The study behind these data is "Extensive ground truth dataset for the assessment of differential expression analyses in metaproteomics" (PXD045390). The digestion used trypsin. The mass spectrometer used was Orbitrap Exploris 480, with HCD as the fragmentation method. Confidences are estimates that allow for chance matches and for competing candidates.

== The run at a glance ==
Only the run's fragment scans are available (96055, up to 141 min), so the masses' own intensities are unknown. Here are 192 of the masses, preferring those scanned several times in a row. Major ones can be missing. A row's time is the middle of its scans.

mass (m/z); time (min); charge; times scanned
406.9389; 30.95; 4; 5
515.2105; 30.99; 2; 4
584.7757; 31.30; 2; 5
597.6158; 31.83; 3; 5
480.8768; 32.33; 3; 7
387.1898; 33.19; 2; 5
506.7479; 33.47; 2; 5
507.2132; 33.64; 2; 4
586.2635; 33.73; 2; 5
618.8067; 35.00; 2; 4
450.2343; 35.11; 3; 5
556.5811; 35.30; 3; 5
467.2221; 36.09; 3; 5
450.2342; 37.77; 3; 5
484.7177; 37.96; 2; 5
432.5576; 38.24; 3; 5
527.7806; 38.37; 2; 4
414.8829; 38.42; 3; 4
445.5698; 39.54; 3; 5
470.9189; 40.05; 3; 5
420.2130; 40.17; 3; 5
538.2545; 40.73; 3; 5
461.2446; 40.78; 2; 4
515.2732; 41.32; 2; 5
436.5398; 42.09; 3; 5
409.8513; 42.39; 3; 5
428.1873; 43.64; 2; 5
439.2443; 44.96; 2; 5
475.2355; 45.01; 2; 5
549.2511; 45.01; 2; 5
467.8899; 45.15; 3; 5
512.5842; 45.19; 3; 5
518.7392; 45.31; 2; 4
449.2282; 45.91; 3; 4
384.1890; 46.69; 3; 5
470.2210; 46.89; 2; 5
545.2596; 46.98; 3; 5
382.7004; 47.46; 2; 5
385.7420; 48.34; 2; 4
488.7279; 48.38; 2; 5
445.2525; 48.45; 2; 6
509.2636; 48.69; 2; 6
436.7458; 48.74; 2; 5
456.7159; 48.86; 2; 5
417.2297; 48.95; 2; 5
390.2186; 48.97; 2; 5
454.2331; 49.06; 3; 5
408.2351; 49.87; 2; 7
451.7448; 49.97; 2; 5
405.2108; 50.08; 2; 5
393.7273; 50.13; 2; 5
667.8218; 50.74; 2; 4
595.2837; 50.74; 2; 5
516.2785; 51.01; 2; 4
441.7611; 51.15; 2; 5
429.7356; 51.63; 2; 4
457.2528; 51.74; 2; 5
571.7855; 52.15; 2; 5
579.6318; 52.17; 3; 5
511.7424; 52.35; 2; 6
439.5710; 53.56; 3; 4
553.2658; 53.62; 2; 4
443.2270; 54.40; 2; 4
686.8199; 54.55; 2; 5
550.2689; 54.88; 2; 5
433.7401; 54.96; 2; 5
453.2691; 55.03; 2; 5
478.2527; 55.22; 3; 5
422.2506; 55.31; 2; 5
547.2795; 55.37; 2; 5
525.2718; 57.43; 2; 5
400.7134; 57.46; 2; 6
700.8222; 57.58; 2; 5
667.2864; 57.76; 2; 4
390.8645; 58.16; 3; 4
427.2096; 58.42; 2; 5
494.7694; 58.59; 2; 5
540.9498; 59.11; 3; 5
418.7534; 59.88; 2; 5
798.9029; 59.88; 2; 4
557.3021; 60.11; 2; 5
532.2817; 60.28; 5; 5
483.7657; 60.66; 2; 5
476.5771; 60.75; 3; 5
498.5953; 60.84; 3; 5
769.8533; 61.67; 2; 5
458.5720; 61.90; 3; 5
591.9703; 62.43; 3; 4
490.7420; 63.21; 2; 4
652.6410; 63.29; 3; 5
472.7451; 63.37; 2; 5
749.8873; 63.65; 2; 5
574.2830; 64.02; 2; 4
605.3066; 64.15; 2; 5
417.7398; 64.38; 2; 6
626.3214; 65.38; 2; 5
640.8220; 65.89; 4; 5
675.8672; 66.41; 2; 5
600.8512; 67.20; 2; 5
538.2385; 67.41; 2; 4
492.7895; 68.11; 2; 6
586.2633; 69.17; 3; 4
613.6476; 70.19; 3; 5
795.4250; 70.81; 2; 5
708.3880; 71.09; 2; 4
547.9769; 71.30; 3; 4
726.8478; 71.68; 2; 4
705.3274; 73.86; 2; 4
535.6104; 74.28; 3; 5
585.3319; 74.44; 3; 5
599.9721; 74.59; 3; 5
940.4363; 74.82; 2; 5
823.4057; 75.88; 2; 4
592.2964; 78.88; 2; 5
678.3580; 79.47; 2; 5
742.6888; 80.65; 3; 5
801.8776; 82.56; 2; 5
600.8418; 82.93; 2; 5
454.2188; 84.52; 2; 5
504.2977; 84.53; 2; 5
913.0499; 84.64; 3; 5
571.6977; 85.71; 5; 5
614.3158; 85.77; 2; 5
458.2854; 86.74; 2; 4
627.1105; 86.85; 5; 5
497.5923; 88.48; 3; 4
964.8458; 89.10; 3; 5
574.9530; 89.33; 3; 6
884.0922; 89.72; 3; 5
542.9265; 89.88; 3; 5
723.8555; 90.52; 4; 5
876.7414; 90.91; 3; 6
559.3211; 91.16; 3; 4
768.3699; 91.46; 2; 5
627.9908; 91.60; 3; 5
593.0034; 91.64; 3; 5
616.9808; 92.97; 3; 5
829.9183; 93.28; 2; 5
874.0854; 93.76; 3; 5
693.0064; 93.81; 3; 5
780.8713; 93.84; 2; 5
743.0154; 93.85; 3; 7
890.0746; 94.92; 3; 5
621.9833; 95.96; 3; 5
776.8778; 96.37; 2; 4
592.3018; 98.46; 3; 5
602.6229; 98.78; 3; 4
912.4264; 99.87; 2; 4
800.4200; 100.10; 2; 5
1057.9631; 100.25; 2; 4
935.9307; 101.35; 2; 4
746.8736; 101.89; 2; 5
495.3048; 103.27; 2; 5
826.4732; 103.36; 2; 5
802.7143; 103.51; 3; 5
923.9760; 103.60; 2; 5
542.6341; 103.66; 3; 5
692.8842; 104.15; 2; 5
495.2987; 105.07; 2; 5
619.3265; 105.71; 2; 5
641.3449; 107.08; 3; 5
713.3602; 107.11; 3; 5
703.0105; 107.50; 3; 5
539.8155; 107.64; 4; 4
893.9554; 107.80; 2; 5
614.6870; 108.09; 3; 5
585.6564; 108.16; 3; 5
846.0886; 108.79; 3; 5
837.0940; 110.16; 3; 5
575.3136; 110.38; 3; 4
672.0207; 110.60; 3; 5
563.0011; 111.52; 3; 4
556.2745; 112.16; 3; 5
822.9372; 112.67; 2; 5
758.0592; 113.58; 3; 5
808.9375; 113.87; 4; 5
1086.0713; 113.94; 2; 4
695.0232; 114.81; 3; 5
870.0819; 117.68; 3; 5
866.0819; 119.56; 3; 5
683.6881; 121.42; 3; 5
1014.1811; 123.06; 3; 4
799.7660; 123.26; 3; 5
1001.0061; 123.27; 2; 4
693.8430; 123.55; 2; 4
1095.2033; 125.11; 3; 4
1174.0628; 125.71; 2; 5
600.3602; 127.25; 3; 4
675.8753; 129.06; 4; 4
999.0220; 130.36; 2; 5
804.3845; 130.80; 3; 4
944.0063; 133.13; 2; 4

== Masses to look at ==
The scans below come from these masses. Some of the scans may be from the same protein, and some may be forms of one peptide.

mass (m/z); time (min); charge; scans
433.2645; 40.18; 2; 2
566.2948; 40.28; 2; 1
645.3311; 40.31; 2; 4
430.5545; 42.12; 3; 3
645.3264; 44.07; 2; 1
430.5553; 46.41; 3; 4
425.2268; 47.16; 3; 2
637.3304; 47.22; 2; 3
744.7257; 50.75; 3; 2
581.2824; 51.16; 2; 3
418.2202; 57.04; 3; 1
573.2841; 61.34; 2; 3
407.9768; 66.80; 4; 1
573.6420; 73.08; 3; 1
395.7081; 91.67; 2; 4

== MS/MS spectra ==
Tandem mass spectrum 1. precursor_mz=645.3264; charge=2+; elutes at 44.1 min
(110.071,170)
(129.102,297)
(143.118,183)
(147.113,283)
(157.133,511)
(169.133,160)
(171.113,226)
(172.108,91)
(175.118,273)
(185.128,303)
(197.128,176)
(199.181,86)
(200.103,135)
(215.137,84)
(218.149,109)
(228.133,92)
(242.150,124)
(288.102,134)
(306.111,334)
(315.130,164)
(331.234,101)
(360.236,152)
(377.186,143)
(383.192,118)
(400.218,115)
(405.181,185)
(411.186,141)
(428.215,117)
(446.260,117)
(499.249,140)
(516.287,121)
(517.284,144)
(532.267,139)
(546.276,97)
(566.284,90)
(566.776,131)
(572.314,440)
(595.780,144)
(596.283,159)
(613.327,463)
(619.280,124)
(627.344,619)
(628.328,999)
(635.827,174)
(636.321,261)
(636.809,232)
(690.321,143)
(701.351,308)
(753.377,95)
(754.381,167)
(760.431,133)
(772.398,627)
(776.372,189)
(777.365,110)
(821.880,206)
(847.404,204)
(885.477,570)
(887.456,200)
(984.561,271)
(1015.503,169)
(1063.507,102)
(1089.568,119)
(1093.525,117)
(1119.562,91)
Candidate sequences:
1. GTM(ox)VLAEPDGRK	almost certain
Source protein: Large ribosomal subunit protein bL35 (rpmI, Q1MMP5, Rhizobium johnstonii)
Matched peaks: 129.102 [y1-H2O], 147.113 [y1], 288.102 [b3-H2O], 306.111 [b3], 360.236 [y3], 377.186 [a4], 405.181 [b4], 566.284 [y10^2], 572.314 [y5], 613.327 [parent-CH4SO^2], 636.321 [parent-H2O^2], 636.809 [parent-NH3^2], 701.351 [y6], 754.381 [y7-H2O], 772.398 [y7], 885.477 [y8], 984.561 [y9]

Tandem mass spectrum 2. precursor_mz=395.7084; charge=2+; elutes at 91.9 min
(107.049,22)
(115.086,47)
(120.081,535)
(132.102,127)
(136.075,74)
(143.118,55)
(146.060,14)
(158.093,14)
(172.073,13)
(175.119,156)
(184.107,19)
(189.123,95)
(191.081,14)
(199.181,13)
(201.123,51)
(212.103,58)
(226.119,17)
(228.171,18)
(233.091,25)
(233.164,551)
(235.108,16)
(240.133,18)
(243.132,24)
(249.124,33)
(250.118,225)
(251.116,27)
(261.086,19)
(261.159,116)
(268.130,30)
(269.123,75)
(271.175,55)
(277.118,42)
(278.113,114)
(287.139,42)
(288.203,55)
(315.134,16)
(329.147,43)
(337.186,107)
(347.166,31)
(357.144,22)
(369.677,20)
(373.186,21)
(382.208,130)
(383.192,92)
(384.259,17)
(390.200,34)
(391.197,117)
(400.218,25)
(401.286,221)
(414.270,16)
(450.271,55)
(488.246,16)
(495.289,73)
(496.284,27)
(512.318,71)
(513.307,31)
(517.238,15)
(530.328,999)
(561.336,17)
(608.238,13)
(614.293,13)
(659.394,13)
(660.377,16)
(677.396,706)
Candidate sequences:
1. NYLPNGL	almost certain
Source protein: Large ribosomal subunit protein bL35 (rpmI, Q1MMP5, Rhizobium johnstonii)
Matched peaks: 132.102 [y1], 136.075 [Y immonium], 189.123 [y2], 250.118 [a2], 261.086 [b2-NH3], 278.113 [b2], 373.186 [b3-H2O], 382.208 [y4-H2O], 383.192 [y4-NH3], 391.197 [b3], 400.218 [y4], 488.246 [b4], 513.307 [y5]

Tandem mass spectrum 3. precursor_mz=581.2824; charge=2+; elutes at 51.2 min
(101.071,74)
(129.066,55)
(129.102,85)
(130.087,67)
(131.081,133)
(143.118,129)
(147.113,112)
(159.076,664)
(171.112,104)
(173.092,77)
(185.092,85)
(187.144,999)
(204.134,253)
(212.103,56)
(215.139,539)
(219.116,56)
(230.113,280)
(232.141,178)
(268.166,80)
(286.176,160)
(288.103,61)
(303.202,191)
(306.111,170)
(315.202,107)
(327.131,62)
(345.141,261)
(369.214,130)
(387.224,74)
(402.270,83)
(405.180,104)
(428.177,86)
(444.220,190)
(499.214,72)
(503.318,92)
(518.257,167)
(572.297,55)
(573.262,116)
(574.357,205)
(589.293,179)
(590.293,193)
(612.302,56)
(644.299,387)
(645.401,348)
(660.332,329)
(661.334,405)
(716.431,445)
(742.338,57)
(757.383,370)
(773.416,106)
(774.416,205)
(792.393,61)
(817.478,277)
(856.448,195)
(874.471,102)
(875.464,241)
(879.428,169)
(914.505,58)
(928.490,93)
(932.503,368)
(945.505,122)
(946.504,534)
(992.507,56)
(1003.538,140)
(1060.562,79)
Compared with scan 1, the neutral mass is about 128.09 Da lighter. Recurring here: scan 1's b3 and b4. Shifted by that mass: that scan's y5 to 444.220 (y4 here), y6 to 573.262 (y5 here), y7 to 644.299 (y6 here), y8 to 757.383 (y7 here).
Candidate sequences:
1. GTM(ox)VLAEPDGR	almost certain
Source protein: Large ribosomal subunit protein bL35 (rpmI, Q1MMP5, Rhizobium johnstonii)
Matched peaks: 131.081 [a2], 159.076 [b2], 232.141 [y2], 288.103 [b3-H2O], 306.111 [b3], 405.180 [b4], 444.220 [y4], 573.262 [y5], 644.299 [y6], 757.383 [y7], 856.448 [y8]
Probably mixed in: TGADTAAATVVGK, 2+, precursor 581.31. Ions: 147.113 [y1], 204.134 [y2], 230.113 [b3], 303.202 [y3], 345.141 [b4], 402.270 [y4], 503.318 [y5], 574.357 [y6], 716.431 [y8], 817.478 [y9], 932.503 [y10], 1003.538 [y11], 1060.562 [y12]

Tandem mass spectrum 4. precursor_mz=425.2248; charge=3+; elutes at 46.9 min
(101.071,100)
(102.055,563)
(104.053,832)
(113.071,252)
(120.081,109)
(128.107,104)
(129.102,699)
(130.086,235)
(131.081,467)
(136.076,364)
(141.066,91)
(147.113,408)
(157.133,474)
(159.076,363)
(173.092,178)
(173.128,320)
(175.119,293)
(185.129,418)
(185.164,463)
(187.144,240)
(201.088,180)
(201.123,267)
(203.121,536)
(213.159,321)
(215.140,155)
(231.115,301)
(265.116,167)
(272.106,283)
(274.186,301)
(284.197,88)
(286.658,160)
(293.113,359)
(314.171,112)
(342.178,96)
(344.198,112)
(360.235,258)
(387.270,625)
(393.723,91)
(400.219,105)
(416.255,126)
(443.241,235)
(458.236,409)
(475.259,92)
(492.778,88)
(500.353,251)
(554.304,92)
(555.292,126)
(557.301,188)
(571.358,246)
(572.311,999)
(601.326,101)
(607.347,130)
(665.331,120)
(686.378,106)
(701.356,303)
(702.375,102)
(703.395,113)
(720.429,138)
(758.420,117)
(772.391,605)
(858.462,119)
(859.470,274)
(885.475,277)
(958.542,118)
Against scan 1, this peptide measures about 15.99 Da lighter. Shared peaks include that scan's y1, y3, y5, y6, y7 and y8.
Candidate sequences:
1. GTMVLAEPDGRK	almost certain
Source protein: Large ribosomal subunit protein bL35 (rpmI, Q1MMP5, Rhizobium johnstonii)
Matched peaks: 102.055 [E immonium], 104.053 [M immonium], 129.102 [y1-H2O], 130.086 [y1-NH3], 131.081 [a2], 141.066 [b2-H2O], 147.113 [y1], 159.076 [b2], 272.106 [b3-H2O], 284.197 [VLA internal], 286.658 [y5^2], 314.171 [LAE internal], 342.178 [y6-H2O^2], 344.198 [MVL internal], 360.235 [y3], 443.241 [y8^2], 458.236 [y4-NH3], 475.259 [y4], 492.778 [y9^2], 554.304 [y5-H2O], 555.292 [b6-H2O], 572.311 [y5], 701.356 [y6], 772.391 [y7], 885.475 [y8]

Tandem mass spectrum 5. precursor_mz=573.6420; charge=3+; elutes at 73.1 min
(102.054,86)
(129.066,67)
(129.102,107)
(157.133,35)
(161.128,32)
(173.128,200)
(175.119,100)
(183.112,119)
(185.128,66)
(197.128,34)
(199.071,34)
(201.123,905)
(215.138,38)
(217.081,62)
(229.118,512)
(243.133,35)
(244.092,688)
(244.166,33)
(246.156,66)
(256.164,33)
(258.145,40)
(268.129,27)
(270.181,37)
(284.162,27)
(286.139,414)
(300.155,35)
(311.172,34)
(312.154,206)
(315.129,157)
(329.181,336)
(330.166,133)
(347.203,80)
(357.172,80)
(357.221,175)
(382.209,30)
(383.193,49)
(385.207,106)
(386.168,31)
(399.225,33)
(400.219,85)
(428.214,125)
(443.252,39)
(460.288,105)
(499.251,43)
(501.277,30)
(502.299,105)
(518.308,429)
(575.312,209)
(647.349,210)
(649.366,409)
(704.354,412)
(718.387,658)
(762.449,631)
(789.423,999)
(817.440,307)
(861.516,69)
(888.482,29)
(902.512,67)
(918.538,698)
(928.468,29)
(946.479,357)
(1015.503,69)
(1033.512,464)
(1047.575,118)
Candidate sequences: unassigned
A peptide near this m/z would explain some peaks: ISELEDLTAR, 2+, precursor 573.80. Ions: 175.119 [y1], 201.123 [b2], 246.156 [y2], 330.166 [b3], 347.203 [y3], 443.252 [b4], 460.288 [y4], 575.312 [y5], 704.354 [y6], 817.440 [y7], 946.479 [y8], 1033.512 [y9]

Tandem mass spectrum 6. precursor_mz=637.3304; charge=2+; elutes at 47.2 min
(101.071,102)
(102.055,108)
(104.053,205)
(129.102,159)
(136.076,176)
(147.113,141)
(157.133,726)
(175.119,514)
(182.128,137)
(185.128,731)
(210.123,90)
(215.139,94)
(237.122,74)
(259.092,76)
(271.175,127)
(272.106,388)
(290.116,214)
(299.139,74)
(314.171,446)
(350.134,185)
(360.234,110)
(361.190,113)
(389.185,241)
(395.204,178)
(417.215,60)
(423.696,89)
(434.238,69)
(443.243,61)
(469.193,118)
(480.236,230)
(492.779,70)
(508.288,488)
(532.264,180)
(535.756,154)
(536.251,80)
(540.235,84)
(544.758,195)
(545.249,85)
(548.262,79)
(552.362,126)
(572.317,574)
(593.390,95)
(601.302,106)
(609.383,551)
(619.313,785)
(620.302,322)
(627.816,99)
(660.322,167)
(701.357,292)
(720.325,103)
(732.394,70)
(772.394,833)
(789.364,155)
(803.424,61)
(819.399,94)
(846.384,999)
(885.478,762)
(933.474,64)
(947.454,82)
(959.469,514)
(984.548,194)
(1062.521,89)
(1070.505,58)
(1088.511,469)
Same neutral mass as scan 4, at another charge and at about the same time. Shared peaks include that scan's y1, y3, y5, y6, y7, y8, y8^2 and y9^2.
Candidate sequences:
1. GTMVLAEPDGRK	almost certain
Source protein: Large ribosomal subunit protein bL35 (rpmI, Q1MMP5, Rhizobium johnstonii)
Matched peaks: 102.055 [E immonium], 104.053 [M immonium], 129.102 [y1-H2O], 147.113 [y1], 272.106 [b3-H2O], 290.116 [b3], 314.171 [LAE internal], 360.234 [y3], 361.190 [a4], 389.185 [b4], 434.238 [y8-H2O^2], 443.243 [y8^2], 492.779 [y9^2], 572.317 [y5], 701.357 [y6], 772.394 [y7], 885.478 [y8], 984.548 [y9]

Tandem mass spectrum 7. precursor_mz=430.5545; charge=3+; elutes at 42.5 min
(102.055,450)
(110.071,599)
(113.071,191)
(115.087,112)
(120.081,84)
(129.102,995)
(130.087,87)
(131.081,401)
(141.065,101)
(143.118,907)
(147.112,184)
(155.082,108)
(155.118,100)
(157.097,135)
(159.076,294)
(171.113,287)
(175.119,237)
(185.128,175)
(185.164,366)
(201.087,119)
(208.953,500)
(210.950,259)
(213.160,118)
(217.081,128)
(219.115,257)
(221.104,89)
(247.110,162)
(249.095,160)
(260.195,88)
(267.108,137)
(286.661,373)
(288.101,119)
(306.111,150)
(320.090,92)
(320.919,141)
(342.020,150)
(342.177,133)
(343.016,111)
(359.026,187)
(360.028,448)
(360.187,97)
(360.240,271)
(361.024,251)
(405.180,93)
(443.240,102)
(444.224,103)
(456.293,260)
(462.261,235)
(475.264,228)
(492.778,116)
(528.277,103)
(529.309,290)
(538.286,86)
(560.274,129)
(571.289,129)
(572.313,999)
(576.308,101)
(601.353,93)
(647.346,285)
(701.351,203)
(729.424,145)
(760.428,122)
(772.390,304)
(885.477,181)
Same neutral mass as scan 1, in a different charge state, but 2 min earlier. Recurring here: that scan's b3, b4, y1, y5, y6, y7 and y8.
Candidate sequences:
1. GTM(ox)VLAEPDGRK	almost certain
Source protein: Large ribosomal subunit protein bL35 (rpmI, Q1MMP5, Rhizobium johnstonii)
Matched peaks: 102.055 [E immonium], 129.102 [y1-H2O], 130.087 [y1-NH3], 131.081 [a2], 141.065 [b2-H2O], 147.112 [y1], 159.076 [b2], 286.661 [y5^2], 288.101 [b3-H2O], 306.111 [b3], 342.177 [y6-H2O^2], 405.180 [b4], 443.240 [y8^2], 475.264 [y4], 492.778 [y9^2], 571.289 [b6-H2O], 572.313 [y5], 701.351 [y6], 772.390 [y7], 885.477 [y8]

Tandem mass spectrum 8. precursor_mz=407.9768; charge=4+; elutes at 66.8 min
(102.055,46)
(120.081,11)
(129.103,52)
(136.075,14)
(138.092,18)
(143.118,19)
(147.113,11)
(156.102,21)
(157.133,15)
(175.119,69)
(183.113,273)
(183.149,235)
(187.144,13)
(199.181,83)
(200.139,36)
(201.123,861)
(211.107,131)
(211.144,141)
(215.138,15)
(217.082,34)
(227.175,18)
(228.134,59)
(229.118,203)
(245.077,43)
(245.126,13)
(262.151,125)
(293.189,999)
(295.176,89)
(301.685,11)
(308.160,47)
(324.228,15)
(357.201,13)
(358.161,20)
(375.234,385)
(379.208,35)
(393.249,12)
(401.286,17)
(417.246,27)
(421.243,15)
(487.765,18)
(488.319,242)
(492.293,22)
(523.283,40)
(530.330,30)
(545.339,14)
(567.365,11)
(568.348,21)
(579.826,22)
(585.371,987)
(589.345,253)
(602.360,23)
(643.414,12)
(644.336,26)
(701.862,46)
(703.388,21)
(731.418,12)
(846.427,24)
Candidate sequences: none found

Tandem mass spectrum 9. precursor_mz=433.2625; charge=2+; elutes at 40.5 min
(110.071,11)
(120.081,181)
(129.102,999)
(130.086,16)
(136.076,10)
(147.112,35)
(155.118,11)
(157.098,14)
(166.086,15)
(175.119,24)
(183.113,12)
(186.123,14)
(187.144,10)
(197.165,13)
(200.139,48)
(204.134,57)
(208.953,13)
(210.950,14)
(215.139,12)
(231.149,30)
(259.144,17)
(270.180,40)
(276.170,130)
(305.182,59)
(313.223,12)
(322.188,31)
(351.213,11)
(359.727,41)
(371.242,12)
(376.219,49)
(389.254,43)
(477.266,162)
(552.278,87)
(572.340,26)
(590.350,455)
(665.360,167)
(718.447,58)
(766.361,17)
Candidate sequences:
1. FKITATGK	almost certain
Source protein: Large ribosomal subunit protein bL35 (rpmI, Q1MMP5, Rhizobium johnstonii)
Matched peaks: 120.081 [F immonium], 129.102 [y1-H2O], 130.086 [y1-NH3], 147.112 [y1], 186.123 [y2-H2O], 187.144 [IT-CO internal], 204.134 [y2], 215.139 [IT internal], 259.144 [b2-NH3], 276.170 [b2], 305.182 [y3], 351.213 [y7-NH3^2], 359.727 [y7^2], 371.242 [b3-H2O], 376.219 [y4], 389.254 [b3], 477.266 [y5], 572.340 [y6-H2O], 590.350 [y6], 718.447 [y7]

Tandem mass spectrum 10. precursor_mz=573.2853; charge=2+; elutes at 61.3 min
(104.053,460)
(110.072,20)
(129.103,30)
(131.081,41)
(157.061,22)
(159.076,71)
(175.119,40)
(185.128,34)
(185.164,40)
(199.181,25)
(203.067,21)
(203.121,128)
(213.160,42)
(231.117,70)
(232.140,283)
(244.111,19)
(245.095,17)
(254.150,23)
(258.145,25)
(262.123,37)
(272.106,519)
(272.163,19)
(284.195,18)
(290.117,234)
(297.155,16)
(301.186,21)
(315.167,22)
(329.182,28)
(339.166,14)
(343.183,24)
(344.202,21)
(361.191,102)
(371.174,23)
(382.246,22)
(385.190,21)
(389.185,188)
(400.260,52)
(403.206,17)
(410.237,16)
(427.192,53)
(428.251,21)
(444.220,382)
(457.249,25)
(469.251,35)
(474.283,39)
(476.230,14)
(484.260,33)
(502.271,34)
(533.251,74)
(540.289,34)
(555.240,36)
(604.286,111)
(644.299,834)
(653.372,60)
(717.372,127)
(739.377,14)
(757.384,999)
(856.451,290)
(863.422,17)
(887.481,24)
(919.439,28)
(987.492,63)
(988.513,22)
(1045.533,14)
Compared with scan 3, the neutral mass is about 15.99 Da lighter. The peaks in common include scan 3's b2, y2, y4, y6, y7 and y8. Shifted by that mass: scan 3's b3 to 290.117, b4 to 389.185.
Candidate sequences:
1. GTMVLAEPDGR	almost certain
Source protein: Large ribosomal subunit protein bL35 (rpmI, Q1MMP5, Rhizobium johnstonii)
Matched peaks: 104.053 [M immonium], 131.081 [a2], 159.076 [b2], 175.119 [y1], 185.128 [LA internal], 185.164 [VL-CO internal], 203.121 [MV-CO internal], 213.160 [VL internal], 231.117 [MV internal], 232.140 [y2], 262.123 [a3], 272.106 [b3-H2O], 284.195 [VLA internal], 290.117 [b3], 344.202 [MVL internal], 361.191 [a4], 371.174 [b4-H2O], 389.185 [b4], 427.192 [y4-NH3], 444.220 [y4], 484.260 [b5-H2O], 502.271 [b5], 644.299 [y6], 739.377 [y7-H2O], 757.384 [y7], 856.451 [y8], 987.492 [y9]
Probably mixed in: VGTGIIAGGPM(ox)R, 2+, precursor 572.81. Ions: 258.145 [b3], 315.167 [b4], 428.251 [b5], 476.230 [y4], 533.251 [y5], 604.286 [y6], 717.372 [y7], 887.481 [y9]

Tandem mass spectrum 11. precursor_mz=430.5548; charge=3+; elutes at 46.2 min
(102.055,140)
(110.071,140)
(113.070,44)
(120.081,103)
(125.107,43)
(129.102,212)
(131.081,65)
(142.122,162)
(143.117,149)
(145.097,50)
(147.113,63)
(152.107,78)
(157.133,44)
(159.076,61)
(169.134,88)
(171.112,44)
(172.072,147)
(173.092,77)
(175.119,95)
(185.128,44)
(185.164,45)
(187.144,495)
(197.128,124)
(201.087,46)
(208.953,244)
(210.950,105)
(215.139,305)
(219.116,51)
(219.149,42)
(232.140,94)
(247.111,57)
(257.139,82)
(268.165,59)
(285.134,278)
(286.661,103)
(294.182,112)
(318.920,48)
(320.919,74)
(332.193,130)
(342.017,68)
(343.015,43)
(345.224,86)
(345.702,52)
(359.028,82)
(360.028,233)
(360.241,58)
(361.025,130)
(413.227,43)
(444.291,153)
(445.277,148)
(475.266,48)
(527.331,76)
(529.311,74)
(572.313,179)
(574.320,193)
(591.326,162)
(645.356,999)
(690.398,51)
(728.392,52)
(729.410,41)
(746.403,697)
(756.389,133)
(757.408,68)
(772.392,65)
Same precursor as scan 7, but 4 min later. Shared peaks include scan 7's b2, y1, y4, y5, y5^2 and y7.
Candidate sequences:
1. GTM(ox)VLAEPDGRK	highly likely
Source protein: Large ribosomal subunit protein bL35 (rpmI, Q1MMP5, Rhizobium johnstonii)
Matched peaks: 102.055 [E immonium], 129.102 [y1-H2O], 131.081 [a2], 147.113 [y1], 159.076 [b2], 286.661 [y5^2], 360.241 [y3], 475.266 [y4], 572.313 [y5], 772.392 [y7]
Probably mixed in: LTAELGGAK, 2+, precursor 430.25. Ions: 215.139 [b2], 332.193 [y4], 445.277 [y5], 574.320 [y6], 645.356 [y7], 746.403 [y8]

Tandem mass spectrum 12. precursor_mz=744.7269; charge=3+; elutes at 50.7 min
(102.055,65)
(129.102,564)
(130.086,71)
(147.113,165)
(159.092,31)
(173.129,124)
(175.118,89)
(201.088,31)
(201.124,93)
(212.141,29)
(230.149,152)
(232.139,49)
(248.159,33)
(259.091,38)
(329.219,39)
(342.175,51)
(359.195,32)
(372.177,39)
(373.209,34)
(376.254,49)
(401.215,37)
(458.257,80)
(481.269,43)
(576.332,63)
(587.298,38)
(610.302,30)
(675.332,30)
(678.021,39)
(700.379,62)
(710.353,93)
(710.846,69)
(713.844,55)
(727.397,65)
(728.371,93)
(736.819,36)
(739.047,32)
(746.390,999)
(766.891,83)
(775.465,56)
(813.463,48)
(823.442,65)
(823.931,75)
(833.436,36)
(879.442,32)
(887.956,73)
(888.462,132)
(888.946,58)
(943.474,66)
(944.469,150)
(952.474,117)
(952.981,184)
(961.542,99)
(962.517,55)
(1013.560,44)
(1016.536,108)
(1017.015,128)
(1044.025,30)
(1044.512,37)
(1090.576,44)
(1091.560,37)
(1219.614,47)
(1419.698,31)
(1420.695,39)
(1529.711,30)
Candidate sequences: unknown

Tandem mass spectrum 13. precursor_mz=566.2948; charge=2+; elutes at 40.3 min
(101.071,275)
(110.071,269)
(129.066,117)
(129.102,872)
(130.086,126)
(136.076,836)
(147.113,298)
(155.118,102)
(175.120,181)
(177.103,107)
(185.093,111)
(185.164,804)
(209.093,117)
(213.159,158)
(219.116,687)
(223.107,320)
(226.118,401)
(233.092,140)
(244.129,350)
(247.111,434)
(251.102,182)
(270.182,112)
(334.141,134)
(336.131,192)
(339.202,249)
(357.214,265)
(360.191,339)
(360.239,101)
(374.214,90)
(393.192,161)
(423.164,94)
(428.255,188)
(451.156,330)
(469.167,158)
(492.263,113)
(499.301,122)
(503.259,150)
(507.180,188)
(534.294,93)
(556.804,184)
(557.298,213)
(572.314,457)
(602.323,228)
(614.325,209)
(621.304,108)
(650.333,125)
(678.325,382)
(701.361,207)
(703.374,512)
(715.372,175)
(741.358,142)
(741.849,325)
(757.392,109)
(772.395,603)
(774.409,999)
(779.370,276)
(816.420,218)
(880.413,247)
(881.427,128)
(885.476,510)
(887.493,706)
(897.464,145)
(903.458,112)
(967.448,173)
Relative to scan 1, this peptide measures about 158.06 Da lighter. Recurring here: that scan's y1, y3, y5, y6, y7 and y8. Moved by the same mass: scan 1's b4 to 247.111 (b2 here).
Candidate sequences:
1. M(ox)VLAEPDGRK	almost certain
Source protein: Large ribosomal subunit protein bL35 (rpmI, Q1MMP5, Rhizobium johnstonii)
Matched peaks: 129.102 [y1-H2O], 130.086 [y1-NH3], 147.113 [y1], 219.116 [a2], 247.111 [b2], 360.191 [b3], 360.239 [y3], 534.294 [parent-CH4SO^2], 557.298 [parent-H2O^2], 572.314 [y5], 701.361 [y6], 772.395 [y7], 885.476 [y8]

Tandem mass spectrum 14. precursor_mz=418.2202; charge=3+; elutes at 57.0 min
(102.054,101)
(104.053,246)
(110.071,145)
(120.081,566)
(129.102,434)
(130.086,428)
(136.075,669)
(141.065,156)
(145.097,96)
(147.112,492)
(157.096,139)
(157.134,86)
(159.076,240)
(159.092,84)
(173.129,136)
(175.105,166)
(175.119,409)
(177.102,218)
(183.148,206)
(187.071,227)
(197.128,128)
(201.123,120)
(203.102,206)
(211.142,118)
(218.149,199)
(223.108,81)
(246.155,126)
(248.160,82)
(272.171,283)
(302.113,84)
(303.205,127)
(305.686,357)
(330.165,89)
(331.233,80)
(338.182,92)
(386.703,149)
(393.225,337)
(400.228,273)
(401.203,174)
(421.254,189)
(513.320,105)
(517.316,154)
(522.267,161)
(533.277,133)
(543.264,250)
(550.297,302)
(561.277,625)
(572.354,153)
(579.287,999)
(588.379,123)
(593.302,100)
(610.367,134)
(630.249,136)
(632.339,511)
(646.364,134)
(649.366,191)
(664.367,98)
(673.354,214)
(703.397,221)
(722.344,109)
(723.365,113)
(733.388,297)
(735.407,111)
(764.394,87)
Candidate sequences:
1. GRPYSIGEFAR	almost certain
Source protein: DUF3606 domain-containing protein (RL2362, Q1MGR7, Rhizobium johnstonii)
Matched peaks: 102.054 [E immonium], 120.081 [F immonium], 136.075 [Y immonium], 175.119 [y1], 246.155 [y2], 393.225 [y3], 522.267 [y4], 543.264 [b5-H2O], 561.277 [b5], 579.287 [y5]
Probably mixed in: TTDWLAK, 2+, precursor 417.72. Ions: 147.112 [y1], 203.102 [b2], 218.149 [y2], 331.233 [y3], 517.316 [y4], 632.339 [y5], 733.388 [y6]

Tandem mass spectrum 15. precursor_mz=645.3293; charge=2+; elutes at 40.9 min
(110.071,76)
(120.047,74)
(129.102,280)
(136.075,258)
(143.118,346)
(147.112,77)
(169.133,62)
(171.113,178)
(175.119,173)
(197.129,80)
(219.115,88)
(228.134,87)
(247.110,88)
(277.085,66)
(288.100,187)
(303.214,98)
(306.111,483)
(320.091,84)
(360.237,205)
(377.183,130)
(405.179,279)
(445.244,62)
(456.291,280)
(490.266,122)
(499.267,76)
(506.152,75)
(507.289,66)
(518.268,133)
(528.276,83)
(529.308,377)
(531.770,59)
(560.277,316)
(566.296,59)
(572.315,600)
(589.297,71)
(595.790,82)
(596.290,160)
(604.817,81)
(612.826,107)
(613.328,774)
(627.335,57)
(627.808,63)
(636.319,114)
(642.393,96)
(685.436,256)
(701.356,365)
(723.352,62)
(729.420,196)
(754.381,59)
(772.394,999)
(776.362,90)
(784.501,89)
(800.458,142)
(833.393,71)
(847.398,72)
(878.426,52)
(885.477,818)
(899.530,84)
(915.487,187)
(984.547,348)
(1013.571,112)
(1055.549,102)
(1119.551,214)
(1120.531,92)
The same neutral mass as scan 11, at another charge, but 5 min earlier. Recurring here: that scan's y1, y3, y5 and y7.
Candidate sequences:
1. GTM(ox)VLAEPDGRK	almost certain
Source protein: Large ribosomal subunit protein bL35 (rpmI, Q1MMP5, Rhizobium johnstonii)
Matched peaks: 129.102 [y1-H2O], 147.112 [y1], 219.115 [M(ox)V-CO internal], 247.110 [M(ox)V internal], 288.100 [b3-H2O], 303.214 [y2], 306.111 [b3], 360.237 [y3], 377.183 [a4], 405.179 [b4], 490.266 [a5], 518.268 [b5], 566.296 [y10^2], 572.315 [y5], 589.297 [b6], 613.328 [parent-CH4SO^2], 636.319 [parent-H2O^2], 701.356 [y6], 754.381 [y7-H2O], 772.394 [y7], 885.477 [y8], 984.547 [y9]

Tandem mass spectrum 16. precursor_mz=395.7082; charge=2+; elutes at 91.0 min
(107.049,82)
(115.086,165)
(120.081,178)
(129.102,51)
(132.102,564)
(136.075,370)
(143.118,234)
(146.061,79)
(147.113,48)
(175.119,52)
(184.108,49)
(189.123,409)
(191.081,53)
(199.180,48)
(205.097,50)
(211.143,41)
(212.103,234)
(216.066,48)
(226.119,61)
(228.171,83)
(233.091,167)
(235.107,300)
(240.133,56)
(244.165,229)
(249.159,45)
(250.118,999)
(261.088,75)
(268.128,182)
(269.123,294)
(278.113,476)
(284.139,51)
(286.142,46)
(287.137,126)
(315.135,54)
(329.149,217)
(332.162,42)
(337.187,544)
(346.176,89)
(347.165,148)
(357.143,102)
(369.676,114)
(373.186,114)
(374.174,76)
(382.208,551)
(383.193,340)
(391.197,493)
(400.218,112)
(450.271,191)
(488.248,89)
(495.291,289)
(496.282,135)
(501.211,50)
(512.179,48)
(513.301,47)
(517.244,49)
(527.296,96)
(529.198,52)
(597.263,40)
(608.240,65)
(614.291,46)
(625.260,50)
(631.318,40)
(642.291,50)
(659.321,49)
Same precursor as scan 2. Recurring here: that scan's b2, b3, b4, y1, y2, y4 and y5.
Candidate sequences:
1. NYLPNGL	almost certain
Source protein: Large ribosomal subunit protein bL35 (rpmI, Q1MMP5, Rhizobium johnstonii)
Matched peaks: 132.102 [y1], 136.075 [Y immonium], 184.108 [PN-CO internal], 189.123 [y2], 211.143 [LP internal], 212.103 [PN internal], 250.118 [a2], 261.088 [b2-NH3], 269.123 [PNG internal], 278.113 [b2], 286.142 [y3-NH3], 373.186 [b3-H2O], 374.174 [b3-NH3], 382.208 [y4-H2O], 383.193 [y4-NH3], 391.197 [b3], 400.218 [y4], 488.248 [b4], 513.301 [y5], 642.291 [b6-NH3]

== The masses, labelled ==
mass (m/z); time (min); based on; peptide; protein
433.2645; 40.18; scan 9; FKITATGK; rpmI
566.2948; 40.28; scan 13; M(ox)VLAEPDGRK; rpmI
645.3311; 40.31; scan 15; GTM(ox)VLAEPDGRK; rpmI
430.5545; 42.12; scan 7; GTM(ox)VLAEPDGRK; rpmI
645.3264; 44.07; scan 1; GTM(ox)VLAEPDGRK; rpmI
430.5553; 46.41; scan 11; GTM(ox)VLAEPDGRK; rpmI
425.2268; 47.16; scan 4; GTMVLAEPDGRK; rpmI
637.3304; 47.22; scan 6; GTMVLAEPDGRK; rpmI
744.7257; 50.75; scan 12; no label; -
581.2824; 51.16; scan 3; GTM(ox)VLAEPDGR; rpmI
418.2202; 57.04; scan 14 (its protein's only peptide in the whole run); GRPYSIGEFAR; DUF3606 domain-containing protein (Q1MGR7) (rests on one peptide)
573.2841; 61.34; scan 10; GTMVLAEPDGR; rpmI
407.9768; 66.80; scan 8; no label; -
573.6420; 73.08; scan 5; no label; -
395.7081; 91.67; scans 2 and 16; NYLPNGL; rpmI

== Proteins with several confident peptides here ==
- Scans 1, 2, 3, 4, 6, 7, 9, 10, 11, 13, 15 and 16: 5 peptides of Large ribosomal subunit protein bL35 (rpmI, Q1MMP5, Rhizobium johnstonii). These scans cover residues 14-21, 46-57 and 61-67 of its 67 residues.